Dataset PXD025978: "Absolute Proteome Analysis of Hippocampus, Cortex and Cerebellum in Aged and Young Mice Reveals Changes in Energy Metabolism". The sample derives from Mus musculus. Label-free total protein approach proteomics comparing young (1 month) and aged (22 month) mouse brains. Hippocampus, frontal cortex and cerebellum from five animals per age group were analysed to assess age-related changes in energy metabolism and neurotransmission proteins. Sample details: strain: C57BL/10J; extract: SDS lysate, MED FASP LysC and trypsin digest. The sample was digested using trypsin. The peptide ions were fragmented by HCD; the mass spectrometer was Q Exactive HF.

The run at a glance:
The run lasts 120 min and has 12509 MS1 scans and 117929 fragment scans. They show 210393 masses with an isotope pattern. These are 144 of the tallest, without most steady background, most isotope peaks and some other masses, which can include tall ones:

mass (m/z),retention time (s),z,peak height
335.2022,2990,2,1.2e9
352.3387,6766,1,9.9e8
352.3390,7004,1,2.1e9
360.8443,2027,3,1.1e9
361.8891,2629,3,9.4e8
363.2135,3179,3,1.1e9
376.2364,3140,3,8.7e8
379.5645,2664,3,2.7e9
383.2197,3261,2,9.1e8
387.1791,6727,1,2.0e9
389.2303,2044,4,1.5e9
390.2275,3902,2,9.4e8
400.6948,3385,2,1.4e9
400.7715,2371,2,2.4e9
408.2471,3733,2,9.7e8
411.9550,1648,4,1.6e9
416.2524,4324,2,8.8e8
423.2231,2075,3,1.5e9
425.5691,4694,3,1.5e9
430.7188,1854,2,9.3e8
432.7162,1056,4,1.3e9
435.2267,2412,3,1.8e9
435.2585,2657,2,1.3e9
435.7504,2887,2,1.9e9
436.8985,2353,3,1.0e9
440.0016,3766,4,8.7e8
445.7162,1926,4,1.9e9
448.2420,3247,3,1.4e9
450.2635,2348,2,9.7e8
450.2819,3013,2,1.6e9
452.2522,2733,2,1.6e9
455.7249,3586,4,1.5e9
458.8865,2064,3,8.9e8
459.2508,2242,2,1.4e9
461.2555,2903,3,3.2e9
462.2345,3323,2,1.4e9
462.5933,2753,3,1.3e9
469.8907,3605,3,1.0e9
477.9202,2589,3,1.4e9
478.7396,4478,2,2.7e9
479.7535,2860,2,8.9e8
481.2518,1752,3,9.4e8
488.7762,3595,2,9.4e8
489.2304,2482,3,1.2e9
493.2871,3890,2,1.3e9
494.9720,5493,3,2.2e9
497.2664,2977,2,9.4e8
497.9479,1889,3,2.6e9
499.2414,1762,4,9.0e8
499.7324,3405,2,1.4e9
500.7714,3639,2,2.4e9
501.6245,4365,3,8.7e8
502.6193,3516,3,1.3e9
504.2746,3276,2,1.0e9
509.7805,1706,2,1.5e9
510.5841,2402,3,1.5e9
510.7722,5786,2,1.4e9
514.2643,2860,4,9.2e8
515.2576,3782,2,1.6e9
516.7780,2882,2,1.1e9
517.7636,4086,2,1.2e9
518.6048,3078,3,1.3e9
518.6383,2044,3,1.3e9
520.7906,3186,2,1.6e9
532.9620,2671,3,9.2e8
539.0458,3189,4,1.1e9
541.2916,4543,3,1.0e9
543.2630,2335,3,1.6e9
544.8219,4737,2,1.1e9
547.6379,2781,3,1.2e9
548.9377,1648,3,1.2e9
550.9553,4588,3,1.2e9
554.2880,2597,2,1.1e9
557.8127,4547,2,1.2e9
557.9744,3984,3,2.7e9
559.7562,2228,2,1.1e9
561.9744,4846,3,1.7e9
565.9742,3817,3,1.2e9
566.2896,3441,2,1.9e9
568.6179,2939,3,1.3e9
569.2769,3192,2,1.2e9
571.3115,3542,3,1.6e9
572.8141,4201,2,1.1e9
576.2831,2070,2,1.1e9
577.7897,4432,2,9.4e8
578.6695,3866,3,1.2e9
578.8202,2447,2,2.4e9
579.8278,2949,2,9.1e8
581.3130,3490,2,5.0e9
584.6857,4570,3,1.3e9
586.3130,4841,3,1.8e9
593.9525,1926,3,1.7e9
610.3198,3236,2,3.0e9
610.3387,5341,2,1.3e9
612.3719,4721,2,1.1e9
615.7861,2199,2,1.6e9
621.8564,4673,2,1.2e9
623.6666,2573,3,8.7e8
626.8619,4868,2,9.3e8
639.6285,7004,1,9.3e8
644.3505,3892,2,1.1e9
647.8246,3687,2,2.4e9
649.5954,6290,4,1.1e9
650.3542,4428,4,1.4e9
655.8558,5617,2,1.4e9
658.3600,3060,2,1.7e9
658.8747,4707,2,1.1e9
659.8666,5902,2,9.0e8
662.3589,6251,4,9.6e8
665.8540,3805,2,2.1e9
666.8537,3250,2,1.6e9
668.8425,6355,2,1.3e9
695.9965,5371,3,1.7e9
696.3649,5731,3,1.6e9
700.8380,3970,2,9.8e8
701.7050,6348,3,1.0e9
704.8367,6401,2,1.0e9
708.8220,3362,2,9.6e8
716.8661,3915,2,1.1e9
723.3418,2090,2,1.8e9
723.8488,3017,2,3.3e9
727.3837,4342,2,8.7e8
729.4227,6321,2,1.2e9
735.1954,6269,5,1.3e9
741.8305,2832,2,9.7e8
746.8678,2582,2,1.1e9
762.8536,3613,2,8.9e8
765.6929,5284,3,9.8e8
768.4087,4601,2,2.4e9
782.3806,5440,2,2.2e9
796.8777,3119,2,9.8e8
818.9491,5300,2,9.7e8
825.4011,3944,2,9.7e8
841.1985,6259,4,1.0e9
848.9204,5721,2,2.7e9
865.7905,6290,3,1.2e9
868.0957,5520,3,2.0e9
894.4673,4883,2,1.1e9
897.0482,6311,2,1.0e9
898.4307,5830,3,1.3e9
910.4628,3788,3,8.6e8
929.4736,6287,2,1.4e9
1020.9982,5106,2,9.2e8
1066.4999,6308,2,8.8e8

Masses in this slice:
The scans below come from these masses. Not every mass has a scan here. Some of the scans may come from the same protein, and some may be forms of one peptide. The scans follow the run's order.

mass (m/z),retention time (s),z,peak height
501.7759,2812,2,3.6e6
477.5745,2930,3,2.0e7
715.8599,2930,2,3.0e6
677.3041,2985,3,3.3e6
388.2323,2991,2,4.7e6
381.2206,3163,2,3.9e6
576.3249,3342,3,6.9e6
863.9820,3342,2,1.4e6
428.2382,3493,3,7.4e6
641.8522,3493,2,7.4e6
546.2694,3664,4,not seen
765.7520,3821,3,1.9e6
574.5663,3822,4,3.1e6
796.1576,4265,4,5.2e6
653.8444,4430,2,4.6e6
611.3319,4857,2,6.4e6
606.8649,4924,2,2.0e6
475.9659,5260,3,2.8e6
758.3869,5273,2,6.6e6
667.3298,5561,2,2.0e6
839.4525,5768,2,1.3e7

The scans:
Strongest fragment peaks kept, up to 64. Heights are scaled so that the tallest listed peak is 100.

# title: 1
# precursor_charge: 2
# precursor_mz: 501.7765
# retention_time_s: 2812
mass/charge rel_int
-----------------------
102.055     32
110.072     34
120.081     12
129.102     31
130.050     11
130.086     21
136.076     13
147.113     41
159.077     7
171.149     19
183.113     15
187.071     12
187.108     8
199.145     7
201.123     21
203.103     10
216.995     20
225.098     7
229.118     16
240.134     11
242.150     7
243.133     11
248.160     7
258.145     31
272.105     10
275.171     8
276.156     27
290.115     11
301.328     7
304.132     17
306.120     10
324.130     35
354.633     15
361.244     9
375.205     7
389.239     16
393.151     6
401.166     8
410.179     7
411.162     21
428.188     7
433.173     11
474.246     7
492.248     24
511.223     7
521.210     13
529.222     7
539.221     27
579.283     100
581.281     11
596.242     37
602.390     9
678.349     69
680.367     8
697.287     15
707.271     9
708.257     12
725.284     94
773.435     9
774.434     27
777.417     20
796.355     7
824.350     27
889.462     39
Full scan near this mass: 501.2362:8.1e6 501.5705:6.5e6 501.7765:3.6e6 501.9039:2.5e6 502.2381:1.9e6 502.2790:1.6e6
Peak annotations: 147.11 y1 +K | 248.16 y2 +T | 361.24 y3 +I | 602.39 y5 +LQ | 774.43 y7 +GD | 889.46 y8 +N[Deamidated] | 229.12 b2 +IN[Deamidated] | 401.17 b4 +GD | 129.10 y1-18 | 130.09 y1-17 | 201.12 a2 | 258.15 a3
Suggested sequence: IN[Deamidated]GDLQITK
Est. probability: 99%
Next best: -

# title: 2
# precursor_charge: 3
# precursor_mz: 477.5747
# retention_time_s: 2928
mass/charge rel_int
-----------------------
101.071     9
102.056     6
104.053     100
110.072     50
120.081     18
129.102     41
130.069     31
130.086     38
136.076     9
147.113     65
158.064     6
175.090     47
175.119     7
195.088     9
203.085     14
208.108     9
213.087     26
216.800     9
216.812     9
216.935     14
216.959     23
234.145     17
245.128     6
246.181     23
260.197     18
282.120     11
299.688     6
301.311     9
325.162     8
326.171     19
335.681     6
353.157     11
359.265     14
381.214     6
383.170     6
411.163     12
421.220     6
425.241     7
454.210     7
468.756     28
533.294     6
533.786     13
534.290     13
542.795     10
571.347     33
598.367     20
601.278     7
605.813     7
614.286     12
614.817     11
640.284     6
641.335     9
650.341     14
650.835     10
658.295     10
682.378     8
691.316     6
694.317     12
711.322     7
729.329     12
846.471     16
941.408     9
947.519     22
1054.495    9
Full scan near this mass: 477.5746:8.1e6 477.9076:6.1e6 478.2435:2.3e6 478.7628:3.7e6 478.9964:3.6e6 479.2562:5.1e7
Peak annotations: 147.11 y1 +K | 246.18 y2 +V | 359.27 y3 +L | 571.35 y5 +PD | 846.47 y7 +FQ | 947.52 y8 +T | 542.80 y9(2+) +H | 614.82 y11(2+) +SG | 650.34 y12(2+) +A | 203.09 b2 +MA | 129.10 y1-18 | 130.09 y1-17 | 682.38 y6-17 | 533.79 y9-18(2+) | 605.81 y11-18(2+) | 641.34 y12-18(2+) | 175.09 a2 | 195.09 internal GH | 213.09 internal PD | 282.12 internal SGH | 326.17 internal PDL | 353.16 internal ASGH | 383.17 internal SGHT | 425.24 internal PDLV | 101.07 imm Q | 104.05 imm M | 110.07 imm H | 120.08 imm F | 534.29 y9-18(2+) 13C
Suggested sequence: MASGHTFQPDLVK
Est. probability: 99%
Next best: -

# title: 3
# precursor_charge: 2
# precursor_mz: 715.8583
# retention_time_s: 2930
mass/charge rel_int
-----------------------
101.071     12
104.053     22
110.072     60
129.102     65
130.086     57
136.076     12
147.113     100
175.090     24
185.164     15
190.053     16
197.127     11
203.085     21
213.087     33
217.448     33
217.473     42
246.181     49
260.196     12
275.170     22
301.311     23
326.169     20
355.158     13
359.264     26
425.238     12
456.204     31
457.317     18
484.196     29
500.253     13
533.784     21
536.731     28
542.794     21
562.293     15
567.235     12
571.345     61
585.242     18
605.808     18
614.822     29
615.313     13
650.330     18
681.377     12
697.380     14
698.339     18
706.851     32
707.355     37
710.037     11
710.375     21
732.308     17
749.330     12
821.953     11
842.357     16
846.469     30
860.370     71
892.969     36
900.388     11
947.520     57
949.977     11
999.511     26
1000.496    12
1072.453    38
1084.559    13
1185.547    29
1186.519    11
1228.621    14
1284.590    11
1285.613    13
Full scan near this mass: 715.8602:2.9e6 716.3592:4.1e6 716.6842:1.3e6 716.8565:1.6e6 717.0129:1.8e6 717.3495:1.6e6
Same neutral mass as scan 2, in a different charge state and at about the same time. Shared peaks include scan 2's y2, y3, y5, y7, y8, y9(2+), y11(2+) and y12(2+).
Peak annotations: 147.11 y1 +K | 246.18 y2 +V | 359.26 y3 +L | 571.35 y5 +PD | 846.47 y7 +FQ | 947.52 y8 +T | 1084.56 y9 +H | 542.79 y9(2+) | 1228.62 y11 +SG | 614.82 y11(2+) | 650.33 y12(2+) +A | 203.09 b2 +MA | 484.20 b5 +SGH | 585.24 b6 +T | 732.31 b7 +F | 860.37 b8 +Q | 1072.45 b10 +PD | 536.73 b10(2+) | 1185.55 b11 +L | 1284.59 b12 +V | 129.10 y1-18 | 130.09 y1-17 | 533.78 y9-18(2+) | 562.29 y10-18(2+) | 605.81 y11-18(2+) | 567.24 b6-18 | 842.36 b8-18 | 175.09 a2 | 456.20 a5 | 706.85 prec-18(2+) | 707.36 prec-17(2+) | 213.09 internal PD | 326.17 internal PDL | 425.24 internal PDLV | 101.07 imm Q | 104.05 imm M | 110.07 imm H
Suggested sequence: MASGHTFQPDLVK
Est. probability: 99%
Next best: -

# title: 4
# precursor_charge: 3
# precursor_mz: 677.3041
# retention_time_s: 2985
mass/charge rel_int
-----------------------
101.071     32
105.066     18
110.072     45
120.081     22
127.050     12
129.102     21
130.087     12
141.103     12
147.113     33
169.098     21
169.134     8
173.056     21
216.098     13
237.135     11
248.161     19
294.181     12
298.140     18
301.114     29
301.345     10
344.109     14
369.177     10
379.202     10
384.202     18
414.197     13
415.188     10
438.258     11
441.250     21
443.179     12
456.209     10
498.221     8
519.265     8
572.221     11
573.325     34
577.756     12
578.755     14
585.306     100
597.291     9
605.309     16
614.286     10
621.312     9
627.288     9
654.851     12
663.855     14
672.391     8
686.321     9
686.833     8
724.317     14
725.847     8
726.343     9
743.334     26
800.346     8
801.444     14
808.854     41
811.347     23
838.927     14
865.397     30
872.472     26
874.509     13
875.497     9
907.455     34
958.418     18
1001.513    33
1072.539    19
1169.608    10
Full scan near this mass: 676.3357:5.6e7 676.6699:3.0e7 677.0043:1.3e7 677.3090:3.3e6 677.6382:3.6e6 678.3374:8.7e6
Peak annotations: 147.11 y1 +K | 248.16 y2 +T | 379.20 y3 +M | 724.32 y6 +SEE | 811.35 y7 +S | 958.42 y8 +F | 686.32 y11(2+) +RQE | 743.33 y12(2+) +N | 808.85 y13(2+) +M | 865.40 y14(2+) +L | 173.06 b2 +GD | 301.11 b3 +Q | 414.20 b4 +L | 129.10 y1-18 | 130.09 y1-17 | 800.35 y13-17(2+) | 101.07 imm Q | 120.08 imm F
Suggested sequence: GDQLMNRQEFSSEEMTK
Est. probability: 99%
Next best: -

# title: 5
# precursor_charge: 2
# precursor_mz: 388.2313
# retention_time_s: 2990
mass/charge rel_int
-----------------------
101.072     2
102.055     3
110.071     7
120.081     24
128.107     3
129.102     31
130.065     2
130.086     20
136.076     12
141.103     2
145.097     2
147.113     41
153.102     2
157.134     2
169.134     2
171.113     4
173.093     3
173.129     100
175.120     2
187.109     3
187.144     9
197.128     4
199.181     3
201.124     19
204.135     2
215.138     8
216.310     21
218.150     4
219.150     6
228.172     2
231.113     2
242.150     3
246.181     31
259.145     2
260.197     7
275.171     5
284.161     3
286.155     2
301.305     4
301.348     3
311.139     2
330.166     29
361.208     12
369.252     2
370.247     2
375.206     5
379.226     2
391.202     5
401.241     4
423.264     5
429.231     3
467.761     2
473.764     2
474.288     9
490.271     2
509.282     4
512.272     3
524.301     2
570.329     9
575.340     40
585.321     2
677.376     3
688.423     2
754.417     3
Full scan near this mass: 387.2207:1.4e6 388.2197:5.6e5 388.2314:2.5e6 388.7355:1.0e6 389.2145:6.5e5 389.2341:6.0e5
Peak annotations: 147.11 y1 +K | 246.18 y2 +V | 361.21 y3 +D | 474.29 y4 +L | 575.34 y5 +T | 688.42 y6 +L | 201.12 b2 +SL | 129.10 y1-18 | 130.09 y1-17 | 228.17 y2-18 | 284.16 b3-18 | 512.27 b5-18 | 173.13 a2 | 379.23 prec-18(2+) | 187.14 internal LT-28 | 197.13 internal LT-18 | 215.14 internal LT | 330.17 internal TLD | 429.23 internal TLDV
Suggested sequence: SLTLDVK
Est. probability: 99%
Next best: -

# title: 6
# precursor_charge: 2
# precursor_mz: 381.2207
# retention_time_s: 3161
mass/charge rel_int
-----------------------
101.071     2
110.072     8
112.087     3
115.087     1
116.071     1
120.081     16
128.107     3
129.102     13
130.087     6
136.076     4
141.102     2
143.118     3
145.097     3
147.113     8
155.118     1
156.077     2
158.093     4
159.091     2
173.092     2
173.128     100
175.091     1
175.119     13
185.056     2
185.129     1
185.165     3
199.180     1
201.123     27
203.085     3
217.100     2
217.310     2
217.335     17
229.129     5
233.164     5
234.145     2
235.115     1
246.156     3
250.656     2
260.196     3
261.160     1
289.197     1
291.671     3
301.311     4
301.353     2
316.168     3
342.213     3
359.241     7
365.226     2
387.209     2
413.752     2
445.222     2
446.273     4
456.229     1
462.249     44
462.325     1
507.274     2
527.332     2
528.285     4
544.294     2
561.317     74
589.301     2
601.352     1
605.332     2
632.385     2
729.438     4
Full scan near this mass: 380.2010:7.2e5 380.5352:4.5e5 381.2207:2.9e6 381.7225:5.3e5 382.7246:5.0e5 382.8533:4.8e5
Peak annotations: 175.12 y1 +R | 246.16 y2 +A | 359.24 y3 +L | 462.25 y4 +C | 561.32 y5 +V | 201.12 b2 +SL | 158.09 y1-17 | 229.13 y2-17 | 342.21 y3-17 | 445.22 y4-17 | 544.29 y5-17 | 173.13 a2 | 175.09 internal VC-28 | 185.13 internal LA | 203.09 internal VC | 217.10 internal CL | 316.17 internal LVC | 387.21 internal VCLA | 112.09 imm R-17
Suggested sequence: SLVCLAR
Est. probability: 98%
Next best: -

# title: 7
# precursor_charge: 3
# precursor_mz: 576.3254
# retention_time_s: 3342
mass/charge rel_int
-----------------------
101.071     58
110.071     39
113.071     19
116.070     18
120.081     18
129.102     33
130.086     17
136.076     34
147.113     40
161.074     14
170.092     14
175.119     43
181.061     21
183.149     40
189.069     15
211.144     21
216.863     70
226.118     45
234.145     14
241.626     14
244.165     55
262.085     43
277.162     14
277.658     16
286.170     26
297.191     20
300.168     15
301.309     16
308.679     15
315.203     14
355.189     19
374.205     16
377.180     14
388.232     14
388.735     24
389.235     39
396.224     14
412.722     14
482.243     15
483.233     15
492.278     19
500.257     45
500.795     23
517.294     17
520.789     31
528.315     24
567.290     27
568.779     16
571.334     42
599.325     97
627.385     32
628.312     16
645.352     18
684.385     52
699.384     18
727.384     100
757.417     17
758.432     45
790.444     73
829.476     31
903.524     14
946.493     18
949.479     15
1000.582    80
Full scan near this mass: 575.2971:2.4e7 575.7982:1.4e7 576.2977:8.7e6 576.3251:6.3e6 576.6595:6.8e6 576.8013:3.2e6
Peak annotations: 147.11 y1 +K | 244.17 y2 +P | 315.20 y3 +A | 528.32 y5 +NV | 627.39 y6 +V | 790.44 y7 +Y | 903.52 y8 +L | 1000.58 y9 +P | 500.80 y9(2+) | 500.26 b4 | 599.33 b5 +V | 300.17 b5(2+) | 727.38 b6 +Q | 412.72 b7(2+) +P | 129.10 y1-18 | 130.09 y1-17 | 297.19 y3-18 | 492.28 y9-17(2+) | 482.24 b4-18 | 483.23 b4-17 | 241.63 b4-18(2+) | 355.19 b6-18(2+) | 101.07 a1 | 571.33 a5 | 183.15 internal PL-28 | 211.14 internal PL | 226.12 internal QP | 374.21 internal PLY | 377.18 internal YVN | 136.08 imm Y
Suggested sequence: QRQSVQPLYVNVAPK
Est. probability: 99%
Next best: -

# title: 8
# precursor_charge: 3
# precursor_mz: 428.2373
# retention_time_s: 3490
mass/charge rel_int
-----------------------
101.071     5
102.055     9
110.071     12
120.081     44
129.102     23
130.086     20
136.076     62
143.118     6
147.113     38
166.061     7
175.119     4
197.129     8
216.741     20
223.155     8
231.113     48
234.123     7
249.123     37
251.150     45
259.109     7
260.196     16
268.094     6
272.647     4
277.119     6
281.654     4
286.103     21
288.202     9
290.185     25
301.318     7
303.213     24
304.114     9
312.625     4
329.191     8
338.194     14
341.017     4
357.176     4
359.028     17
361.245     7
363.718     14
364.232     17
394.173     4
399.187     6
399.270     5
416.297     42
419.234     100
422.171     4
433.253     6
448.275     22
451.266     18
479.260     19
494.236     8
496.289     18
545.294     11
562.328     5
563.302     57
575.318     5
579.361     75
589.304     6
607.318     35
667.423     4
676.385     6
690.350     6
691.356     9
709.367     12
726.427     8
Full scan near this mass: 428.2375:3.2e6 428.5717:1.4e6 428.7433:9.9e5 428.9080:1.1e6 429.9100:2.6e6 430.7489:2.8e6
Peak annotations: 147.11 y1 +K | 260.20 y2 +L | 361.25 y3 +T | 448.28 y4 +S | 563.30 y5 +D | 676.39 y6 +I | 251.15 b2 +LH | 364.23 b3 +I | 479.26 b4 +D | 607.32 b5 +Q | 129.10 y1-18 | 130.09 y1-17 | 545.29 y5-18 | 589.30 b5-18 | 223.16 a2 | 451.27 a4 | 286.10 internal DST-18 | 304.11 internal DST | 357.18 internal IDQ | 494.24 internal HIDQ | 101.07 imm Q | 110.07 imm H
Suggested sequence: LHIDQIDSTLK
Est. probability: 99%
Next best: -

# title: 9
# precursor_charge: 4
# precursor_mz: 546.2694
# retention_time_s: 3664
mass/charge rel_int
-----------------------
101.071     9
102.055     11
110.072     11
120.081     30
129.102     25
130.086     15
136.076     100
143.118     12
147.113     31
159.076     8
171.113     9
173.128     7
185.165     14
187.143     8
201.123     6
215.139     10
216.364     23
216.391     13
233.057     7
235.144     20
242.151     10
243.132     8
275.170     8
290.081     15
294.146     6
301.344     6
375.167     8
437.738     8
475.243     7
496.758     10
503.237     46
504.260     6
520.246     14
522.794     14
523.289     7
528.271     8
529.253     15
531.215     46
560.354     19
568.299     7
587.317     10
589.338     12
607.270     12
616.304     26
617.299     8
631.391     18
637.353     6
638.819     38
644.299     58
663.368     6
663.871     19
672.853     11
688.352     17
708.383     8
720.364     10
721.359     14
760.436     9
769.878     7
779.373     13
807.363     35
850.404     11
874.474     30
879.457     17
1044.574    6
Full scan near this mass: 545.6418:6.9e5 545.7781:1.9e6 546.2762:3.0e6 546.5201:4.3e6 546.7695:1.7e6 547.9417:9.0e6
Peak annotations: 147.11 y1 +K | 560.35 y5 | 631.39 y6 +A | 760.44 y7 +E | 874.47 y8 +N | 437.74 y8(2+) | 1044.57 y10 +GI | 522.79 y10(2+) | 587.32 y11(2+) +E | 638.82 y12(2+) +C | 688.35 y13(2+) +V | 769.88 y14(2+) +Y | 531.22 b5 | 644.30 b6 +I | 807.36 b7 +Y | 129.10 y1-18 | 130.09 y1-17 | 616.30 a6 | 779.37 a7 | 143.12 internal GI-28 | 171.11 internal GI | 173.13 internal IS-28 | 201.12 internal IS | 233.06 internal CE | 242.15 internal AGI | 290.08 internal CEG | 102.06 imm E | 136.08 imm Y
Suggested sequence: RDDSGIYVCEGINEAGISRK
Est. probability: 99%
Next best: -

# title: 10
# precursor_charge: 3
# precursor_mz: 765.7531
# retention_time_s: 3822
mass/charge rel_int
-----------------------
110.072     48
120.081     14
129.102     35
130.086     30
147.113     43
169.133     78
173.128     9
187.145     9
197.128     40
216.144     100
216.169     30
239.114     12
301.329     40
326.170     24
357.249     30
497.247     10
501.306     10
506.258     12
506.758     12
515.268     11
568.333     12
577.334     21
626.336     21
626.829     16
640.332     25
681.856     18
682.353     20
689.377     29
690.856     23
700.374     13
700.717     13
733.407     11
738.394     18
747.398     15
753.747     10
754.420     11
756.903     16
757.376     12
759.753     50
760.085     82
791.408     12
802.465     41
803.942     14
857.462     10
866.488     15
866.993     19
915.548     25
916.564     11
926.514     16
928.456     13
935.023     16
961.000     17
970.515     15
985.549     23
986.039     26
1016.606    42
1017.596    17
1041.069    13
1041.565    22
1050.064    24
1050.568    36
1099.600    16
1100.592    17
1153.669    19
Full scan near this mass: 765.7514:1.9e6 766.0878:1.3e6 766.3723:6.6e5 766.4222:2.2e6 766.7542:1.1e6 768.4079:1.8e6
Peak annotations: 147.11 y1 +K | 357.25 y3 +PL | 501.31 y5 +GS | 689.38 y7 +ST | 802.47 y8 +L | 915.55 y9 +I | 1016.61 y10 +T | 1153.67 y11 +H | 577.33 y11(2+) | 866.49 y16(2+) | 935.02 y17(2+) +H | 985.55 y18(2+) +T | 1050.06 y19(2+) +E | 1099.60 y20(2+) +V | 733.41 y20(3+) | 197.13 b2 +PV | 326.17 b3 +E | 791.41 b7 | 928.46 b8 +H | 515.27 b9(2+) +T | 640.33 b11(2+) +LH | 690.86 b12(2+) +T | 747.40 b13(2+) +I | 803.94 b14(2+) +L | 129.10 y1-18 | 130.09 y1-17 | 568.33 y11-18(2+) | 926.51 y17-17(2+) | 1041.07 y19-18(2+) | 1041.57 y19-17(2+) | 506.26 b9-18(2+) | 681.86 b12-18(2+) | 682.35 b12-17(2+) | 738.39 b13-18(2+) | 961.00 b18-18(2+) | 169.13 a2 | 759.75 prec-18(3+) | 760.09 prec-17(3+) | 239.11 internal TH | 110.07 imm H | 506.76 b9-18(2+) 13C | 866.99 y16(2+) 13C | 1050.57 y19(2+) 13C
Suggested sequence: PVETHNLHTLHTILSTGSPLK
Est. probability: 99%
Next best: -

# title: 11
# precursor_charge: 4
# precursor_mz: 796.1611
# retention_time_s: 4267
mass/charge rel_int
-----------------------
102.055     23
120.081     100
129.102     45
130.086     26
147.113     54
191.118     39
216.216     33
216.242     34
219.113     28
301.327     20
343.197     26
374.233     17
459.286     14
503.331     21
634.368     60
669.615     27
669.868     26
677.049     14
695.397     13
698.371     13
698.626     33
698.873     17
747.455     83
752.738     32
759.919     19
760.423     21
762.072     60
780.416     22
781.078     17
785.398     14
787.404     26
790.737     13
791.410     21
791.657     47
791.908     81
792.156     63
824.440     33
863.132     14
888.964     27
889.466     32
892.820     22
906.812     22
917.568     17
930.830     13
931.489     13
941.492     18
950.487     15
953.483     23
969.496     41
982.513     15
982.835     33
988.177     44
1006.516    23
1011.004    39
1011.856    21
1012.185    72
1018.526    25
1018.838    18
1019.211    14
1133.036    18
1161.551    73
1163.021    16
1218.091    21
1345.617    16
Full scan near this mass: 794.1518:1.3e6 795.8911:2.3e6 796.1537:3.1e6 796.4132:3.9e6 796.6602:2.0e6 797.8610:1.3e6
Peak annotations: -
Suggested sequence: unknown

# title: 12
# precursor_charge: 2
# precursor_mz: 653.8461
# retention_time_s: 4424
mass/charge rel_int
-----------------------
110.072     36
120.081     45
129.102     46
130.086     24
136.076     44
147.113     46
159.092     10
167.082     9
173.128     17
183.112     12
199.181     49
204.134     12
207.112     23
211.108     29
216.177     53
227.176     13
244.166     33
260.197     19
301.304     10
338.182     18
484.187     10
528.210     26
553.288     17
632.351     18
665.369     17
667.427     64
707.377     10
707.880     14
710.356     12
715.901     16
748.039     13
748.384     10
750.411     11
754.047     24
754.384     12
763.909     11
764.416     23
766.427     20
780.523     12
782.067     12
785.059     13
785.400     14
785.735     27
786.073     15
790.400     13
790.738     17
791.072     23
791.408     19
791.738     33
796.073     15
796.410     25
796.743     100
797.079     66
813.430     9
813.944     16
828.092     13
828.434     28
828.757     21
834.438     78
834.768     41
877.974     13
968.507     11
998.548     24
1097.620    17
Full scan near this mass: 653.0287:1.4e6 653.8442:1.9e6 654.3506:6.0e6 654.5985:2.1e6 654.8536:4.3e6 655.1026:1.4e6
Peak annotations: 147.11 y1 +K | 244.17 y2 +P | 968.51 y8 | 553.29 y9(2+) +H | 338.18 b3 +SIH | 665.37 b6 +VDI | 828.43 b7 +Y | 129.10 y1-18 | 130.09 y1-17 | 183.11 b2-18 | 173.13 a2 | 110.07 imm H | 120.08 imm F | 136.08 imm Y
Suggested sequence: SIHVDIYSFPK isolated at M+1
Est. probability: 99%
Next best: -

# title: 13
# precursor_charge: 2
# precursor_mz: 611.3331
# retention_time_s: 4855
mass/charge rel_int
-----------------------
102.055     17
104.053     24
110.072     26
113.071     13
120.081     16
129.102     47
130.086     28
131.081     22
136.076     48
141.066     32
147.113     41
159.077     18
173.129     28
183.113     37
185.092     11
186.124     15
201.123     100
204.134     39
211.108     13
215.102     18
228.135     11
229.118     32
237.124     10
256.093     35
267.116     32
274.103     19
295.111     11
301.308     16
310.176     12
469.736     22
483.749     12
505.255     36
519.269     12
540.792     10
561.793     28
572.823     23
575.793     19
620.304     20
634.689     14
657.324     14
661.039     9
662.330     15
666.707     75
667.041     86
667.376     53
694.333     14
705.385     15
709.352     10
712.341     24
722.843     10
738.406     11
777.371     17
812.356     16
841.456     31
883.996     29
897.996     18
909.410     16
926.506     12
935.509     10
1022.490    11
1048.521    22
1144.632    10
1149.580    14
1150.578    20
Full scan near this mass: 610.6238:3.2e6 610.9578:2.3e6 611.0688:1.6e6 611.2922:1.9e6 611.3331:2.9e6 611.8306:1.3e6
Peak annotations: -
Suggested sequence: no reliable match

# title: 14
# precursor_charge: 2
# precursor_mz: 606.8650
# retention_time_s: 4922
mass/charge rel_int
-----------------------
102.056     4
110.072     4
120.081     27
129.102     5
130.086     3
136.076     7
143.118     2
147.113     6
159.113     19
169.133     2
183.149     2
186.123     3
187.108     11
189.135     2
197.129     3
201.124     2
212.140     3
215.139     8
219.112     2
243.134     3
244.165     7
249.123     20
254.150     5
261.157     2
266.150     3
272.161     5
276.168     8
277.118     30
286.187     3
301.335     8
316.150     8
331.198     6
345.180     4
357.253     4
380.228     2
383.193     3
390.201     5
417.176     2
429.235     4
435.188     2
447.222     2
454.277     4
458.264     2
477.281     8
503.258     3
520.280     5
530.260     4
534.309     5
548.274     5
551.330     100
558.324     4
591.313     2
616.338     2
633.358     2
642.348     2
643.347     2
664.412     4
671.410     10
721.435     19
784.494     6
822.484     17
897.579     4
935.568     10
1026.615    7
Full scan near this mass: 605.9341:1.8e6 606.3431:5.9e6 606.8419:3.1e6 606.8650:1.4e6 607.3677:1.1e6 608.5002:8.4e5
Peak annotations: 147.11 y1 +K | 244.17 y2 +P | 331.20 y3 +S | 558.32 y5 +QV | 671.41 y6 +I | 784.49 y7 +I | 897.58 y8 +L | 1026.62 y9 +E | 187.11 b2 +SV | 316.15 b3 +E | 429.24 b4 +L | 129.10 y1-18 | 130.09 y1-17 | 159.11 a2 | 102.06 imm E
Suggested sequence: SVELIIQVSPK
Est. probability: 99%
Next best: -

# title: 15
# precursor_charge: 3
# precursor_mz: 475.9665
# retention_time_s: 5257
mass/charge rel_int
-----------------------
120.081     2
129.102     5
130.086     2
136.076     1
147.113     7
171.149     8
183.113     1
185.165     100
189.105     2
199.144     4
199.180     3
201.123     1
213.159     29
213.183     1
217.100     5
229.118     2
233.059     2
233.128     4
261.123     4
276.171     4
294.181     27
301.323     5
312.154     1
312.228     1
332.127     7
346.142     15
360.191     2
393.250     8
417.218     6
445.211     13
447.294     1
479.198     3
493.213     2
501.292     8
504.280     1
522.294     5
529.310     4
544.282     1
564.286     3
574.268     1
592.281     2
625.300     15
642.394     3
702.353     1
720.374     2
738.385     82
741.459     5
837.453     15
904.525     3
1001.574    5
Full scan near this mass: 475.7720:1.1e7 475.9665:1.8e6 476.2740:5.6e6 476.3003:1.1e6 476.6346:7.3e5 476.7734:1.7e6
Peak annotations: 147.11 y1 +K | 529.31 y4 +PRE | 642.39 y5 +L | 741.46 y6 +V | 904.53 y7 +Y | 1001.57 y8 +P | 501.29 y8(2+) | 199.14 b2 +VV | 312.23 b3 +L | 129.10 y1-18 | 130.09 y1-17 | 171.15 a2 | 136.08 imm Y
Suggested sequence: VVLIPYVLPREK
Est. probability: 90%
Next best: -
Probably co-isolated: LVLCEVFK (2+, m/z 475.77): 213.16 b2 | 294.18 y2 | 393.25 y3 | 522.29 y4 | 625.30 y5 | 738.39 y6 | 837.45 y7

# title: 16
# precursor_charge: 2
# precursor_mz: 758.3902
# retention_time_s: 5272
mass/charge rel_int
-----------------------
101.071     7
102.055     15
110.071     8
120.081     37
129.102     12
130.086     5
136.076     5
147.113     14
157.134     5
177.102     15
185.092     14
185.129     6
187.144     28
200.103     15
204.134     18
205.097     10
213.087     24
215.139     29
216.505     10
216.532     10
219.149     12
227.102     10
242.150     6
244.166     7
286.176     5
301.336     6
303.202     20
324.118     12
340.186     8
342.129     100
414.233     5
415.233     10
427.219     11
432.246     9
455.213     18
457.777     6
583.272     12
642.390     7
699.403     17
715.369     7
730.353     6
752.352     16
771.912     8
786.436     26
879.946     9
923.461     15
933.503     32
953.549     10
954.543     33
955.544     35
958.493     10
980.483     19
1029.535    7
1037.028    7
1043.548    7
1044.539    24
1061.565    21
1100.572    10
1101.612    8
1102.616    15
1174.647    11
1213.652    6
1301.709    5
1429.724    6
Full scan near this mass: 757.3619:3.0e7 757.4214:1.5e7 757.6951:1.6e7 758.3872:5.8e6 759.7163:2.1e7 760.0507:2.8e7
Peak annotations: 147.11 y1 +K | 204.13 y2 +G | 303.20 y3 +V | 432.25 y4 +E | 699.40 y7 +GPL | 786.44 y8 +S | 933.50 y9 +F | 1061.57 y10 +Q | 1174.65 y11 +I | 213.09 b2 +DP | 342.13 b3 +E | 455.21 b4 +I | 583.27 b5 +Q | 129.10 y1-18 | 130.09 y1-17 | 286.18 y3-17 | 414.23 y4-18 | 1043.55 y10-18 | 1044.54 y10-17 | 324.12 b3-18 | 185.09 a2 | 427.22 a4 | 227.10 internal PE | 242.15 internal IQ | 340.19 internal PEI | 101.07 imm Q | 102.06 imm E | 120.08 imm F
Suggested sequence: DPEIQFSGPLEVGK
Est. probability: 99%
Next best: -

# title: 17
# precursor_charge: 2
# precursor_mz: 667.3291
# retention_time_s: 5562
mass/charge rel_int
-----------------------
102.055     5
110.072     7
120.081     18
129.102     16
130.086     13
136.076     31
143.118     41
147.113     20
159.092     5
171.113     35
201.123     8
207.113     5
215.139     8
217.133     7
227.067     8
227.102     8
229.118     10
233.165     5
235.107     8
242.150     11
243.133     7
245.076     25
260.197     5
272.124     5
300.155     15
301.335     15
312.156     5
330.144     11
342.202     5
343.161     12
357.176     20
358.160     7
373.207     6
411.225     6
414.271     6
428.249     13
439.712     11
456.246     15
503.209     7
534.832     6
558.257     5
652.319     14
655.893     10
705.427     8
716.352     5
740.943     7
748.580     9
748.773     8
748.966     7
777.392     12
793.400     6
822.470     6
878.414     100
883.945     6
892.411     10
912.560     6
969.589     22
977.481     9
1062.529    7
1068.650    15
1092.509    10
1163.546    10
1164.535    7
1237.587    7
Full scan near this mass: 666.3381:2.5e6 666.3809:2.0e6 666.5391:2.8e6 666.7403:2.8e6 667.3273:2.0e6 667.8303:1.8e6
Peak annotations: 652.32 y5 | 878.41 y7 +PE | 439.71 y7(2+) | 977.48 y8 +V | 1092.51 y9 +D | 1163.55 y10 +A | 171.11 b2 +GI | 242.15 b3 +A | 357.18 b4 +D | 456.25 b5 +V | 143.12 a2 | 428.25 a5 | 300.16 internal IAD | 312.16 internal DVP | 716.35 internal PEWFR | 102.06 imm E | 120.08 imm F | 159.09 imm W
Suggested sequence: GIADVPEWFRGS
Est. probability: 80%
Next best: none of these (20%)

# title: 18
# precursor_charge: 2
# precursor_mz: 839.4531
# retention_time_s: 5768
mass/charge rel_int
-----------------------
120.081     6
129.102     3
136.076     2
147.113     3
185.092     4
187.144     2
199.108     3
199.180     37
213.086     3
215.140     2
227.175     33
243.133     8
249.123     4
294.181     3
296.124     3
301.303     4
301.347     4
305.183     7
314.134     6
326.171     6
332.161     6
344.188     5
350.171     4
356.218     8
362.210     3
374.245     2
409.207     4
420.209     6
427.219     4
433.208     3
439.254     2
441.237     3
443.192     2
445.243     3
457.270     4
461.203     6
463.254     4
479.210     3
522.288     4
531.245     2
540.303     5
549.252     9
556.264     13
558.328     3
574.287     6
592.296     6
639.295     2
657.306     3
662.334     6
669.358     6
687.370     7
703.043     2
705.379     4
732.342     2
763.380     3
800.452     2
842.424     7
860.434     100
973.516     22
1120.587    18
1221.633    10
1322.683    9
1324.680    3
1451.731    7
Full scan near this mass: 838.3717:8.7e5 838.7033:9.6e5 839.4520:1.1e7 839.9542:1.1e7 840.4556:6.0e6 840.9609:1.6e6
Peak annotations: 147.11 y1 +K | 305.18 y3 +TG | 420.21 y4 +D | 549.25 y5 +E | 662.33 y6 +I | 763.38 y7 +T | 860.43 y8 +P | 973.52 y9 +I | 1120.59 y10 +F | 1221.63 y11 +T | 1322.68 y12 +T | 1451.73 y13 +E | 227.18 b2 +IL | 356.22 b3 +E | 705.38 b6 +TTF | 129.10 y1-18 | 531.25 y5-18 | 842.42 y8-18 | 439.25 b4-18 | 540.30 b5-18 | 687.37 b6-18 | 800.45 b7-18 | 199.18 a2 | 187.14 internal TI-28 | 199.11 internal PT | 215.14 internal TI | 243.13 internal LE | 249.12 internal TF | 332.16 internal TTF-18 | 350.17 internal TTF | 362.21 internal TFI | 441.24 internal PTIE | 463.25 internal TTFI | 479.21 internal ETTF | 556.26 internal PTIED | 657.31 internal PTIEDT | 120.08 imm F
Suggested sequence: ILETTFIPTIEDTGK
Est. probability: 99%
Next best: -

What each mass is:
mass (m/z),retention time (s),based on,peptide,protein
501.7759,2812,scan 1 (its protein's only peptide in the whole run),IN[Deamidated]GDLQITK,Galectin (E9QAC6) (rests on one peptide)
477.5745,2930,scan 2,MASGHTFQPDLVK,Aacs
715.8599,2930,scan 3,MASGHTFQPDLVK,Aacs
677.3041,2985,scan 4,GDQLMNRQEFSSEEMTK,Vcam1
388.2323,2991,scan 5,SLTLDVK,Vcam1
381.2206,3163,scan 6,SLVCLAR,Vcam1
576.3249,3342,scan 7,QRQSVQPLYVNVAPK,Vcam1
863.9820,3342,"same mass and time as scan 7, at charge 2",QRQSVQPLYVNVAPK,Vcam1
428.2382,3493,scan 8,LHIDQIDSTLK,Vcam1
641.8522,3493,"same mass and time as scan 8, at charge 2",LHIDQIDSTLK,Vcam1
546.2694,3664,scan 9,RDDSGIYVCEGINEAGISRK,Vcam1
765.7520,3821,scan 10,PVETHNLHTLHTILSTGSPLK,Aacs
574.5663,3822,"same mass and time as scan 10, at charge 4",PVETHNLHTLHTILSTGSPLK,Aacs
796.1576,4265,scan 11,unassigned,-
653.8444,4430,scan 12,SIHVDIYSFPK isolated at M+1,Vcam1
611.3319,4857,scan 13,unassigned,-
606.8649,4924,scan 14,SVELIIQVSPK,Vcam1
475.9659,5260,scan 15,VVLIPYVLPREK,Aacs
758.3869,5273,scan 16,DPEIQFSGPLEVGK,Vcam1
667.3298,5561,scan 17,GIADVPEWFRGS (uncertain),"Aacs, if the peptide is right"
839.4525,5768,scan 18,ILETTFIPTIEDTGK,Vcam1

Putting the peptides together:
- Scans 2, 3, 10 and 15: 3 peptides of Acetoacetyl-CoA synthetase (Aacs, Q9D2R0). These scans cover residues 236-247, 395-415 and 589-601 of its 672 residues. Scan 17 may belong here too.
- Scans 4, 5, 6, 7, 8, 9, 12, 14, 16 and 18: 10 peptides of Vascular cell adhesion protein 1 (Vcam1, P29533). These scans cover residues 107-131, 155-171, 199-209, 465-486, 498-512, 571-601 and 680-686 of its 739 residues.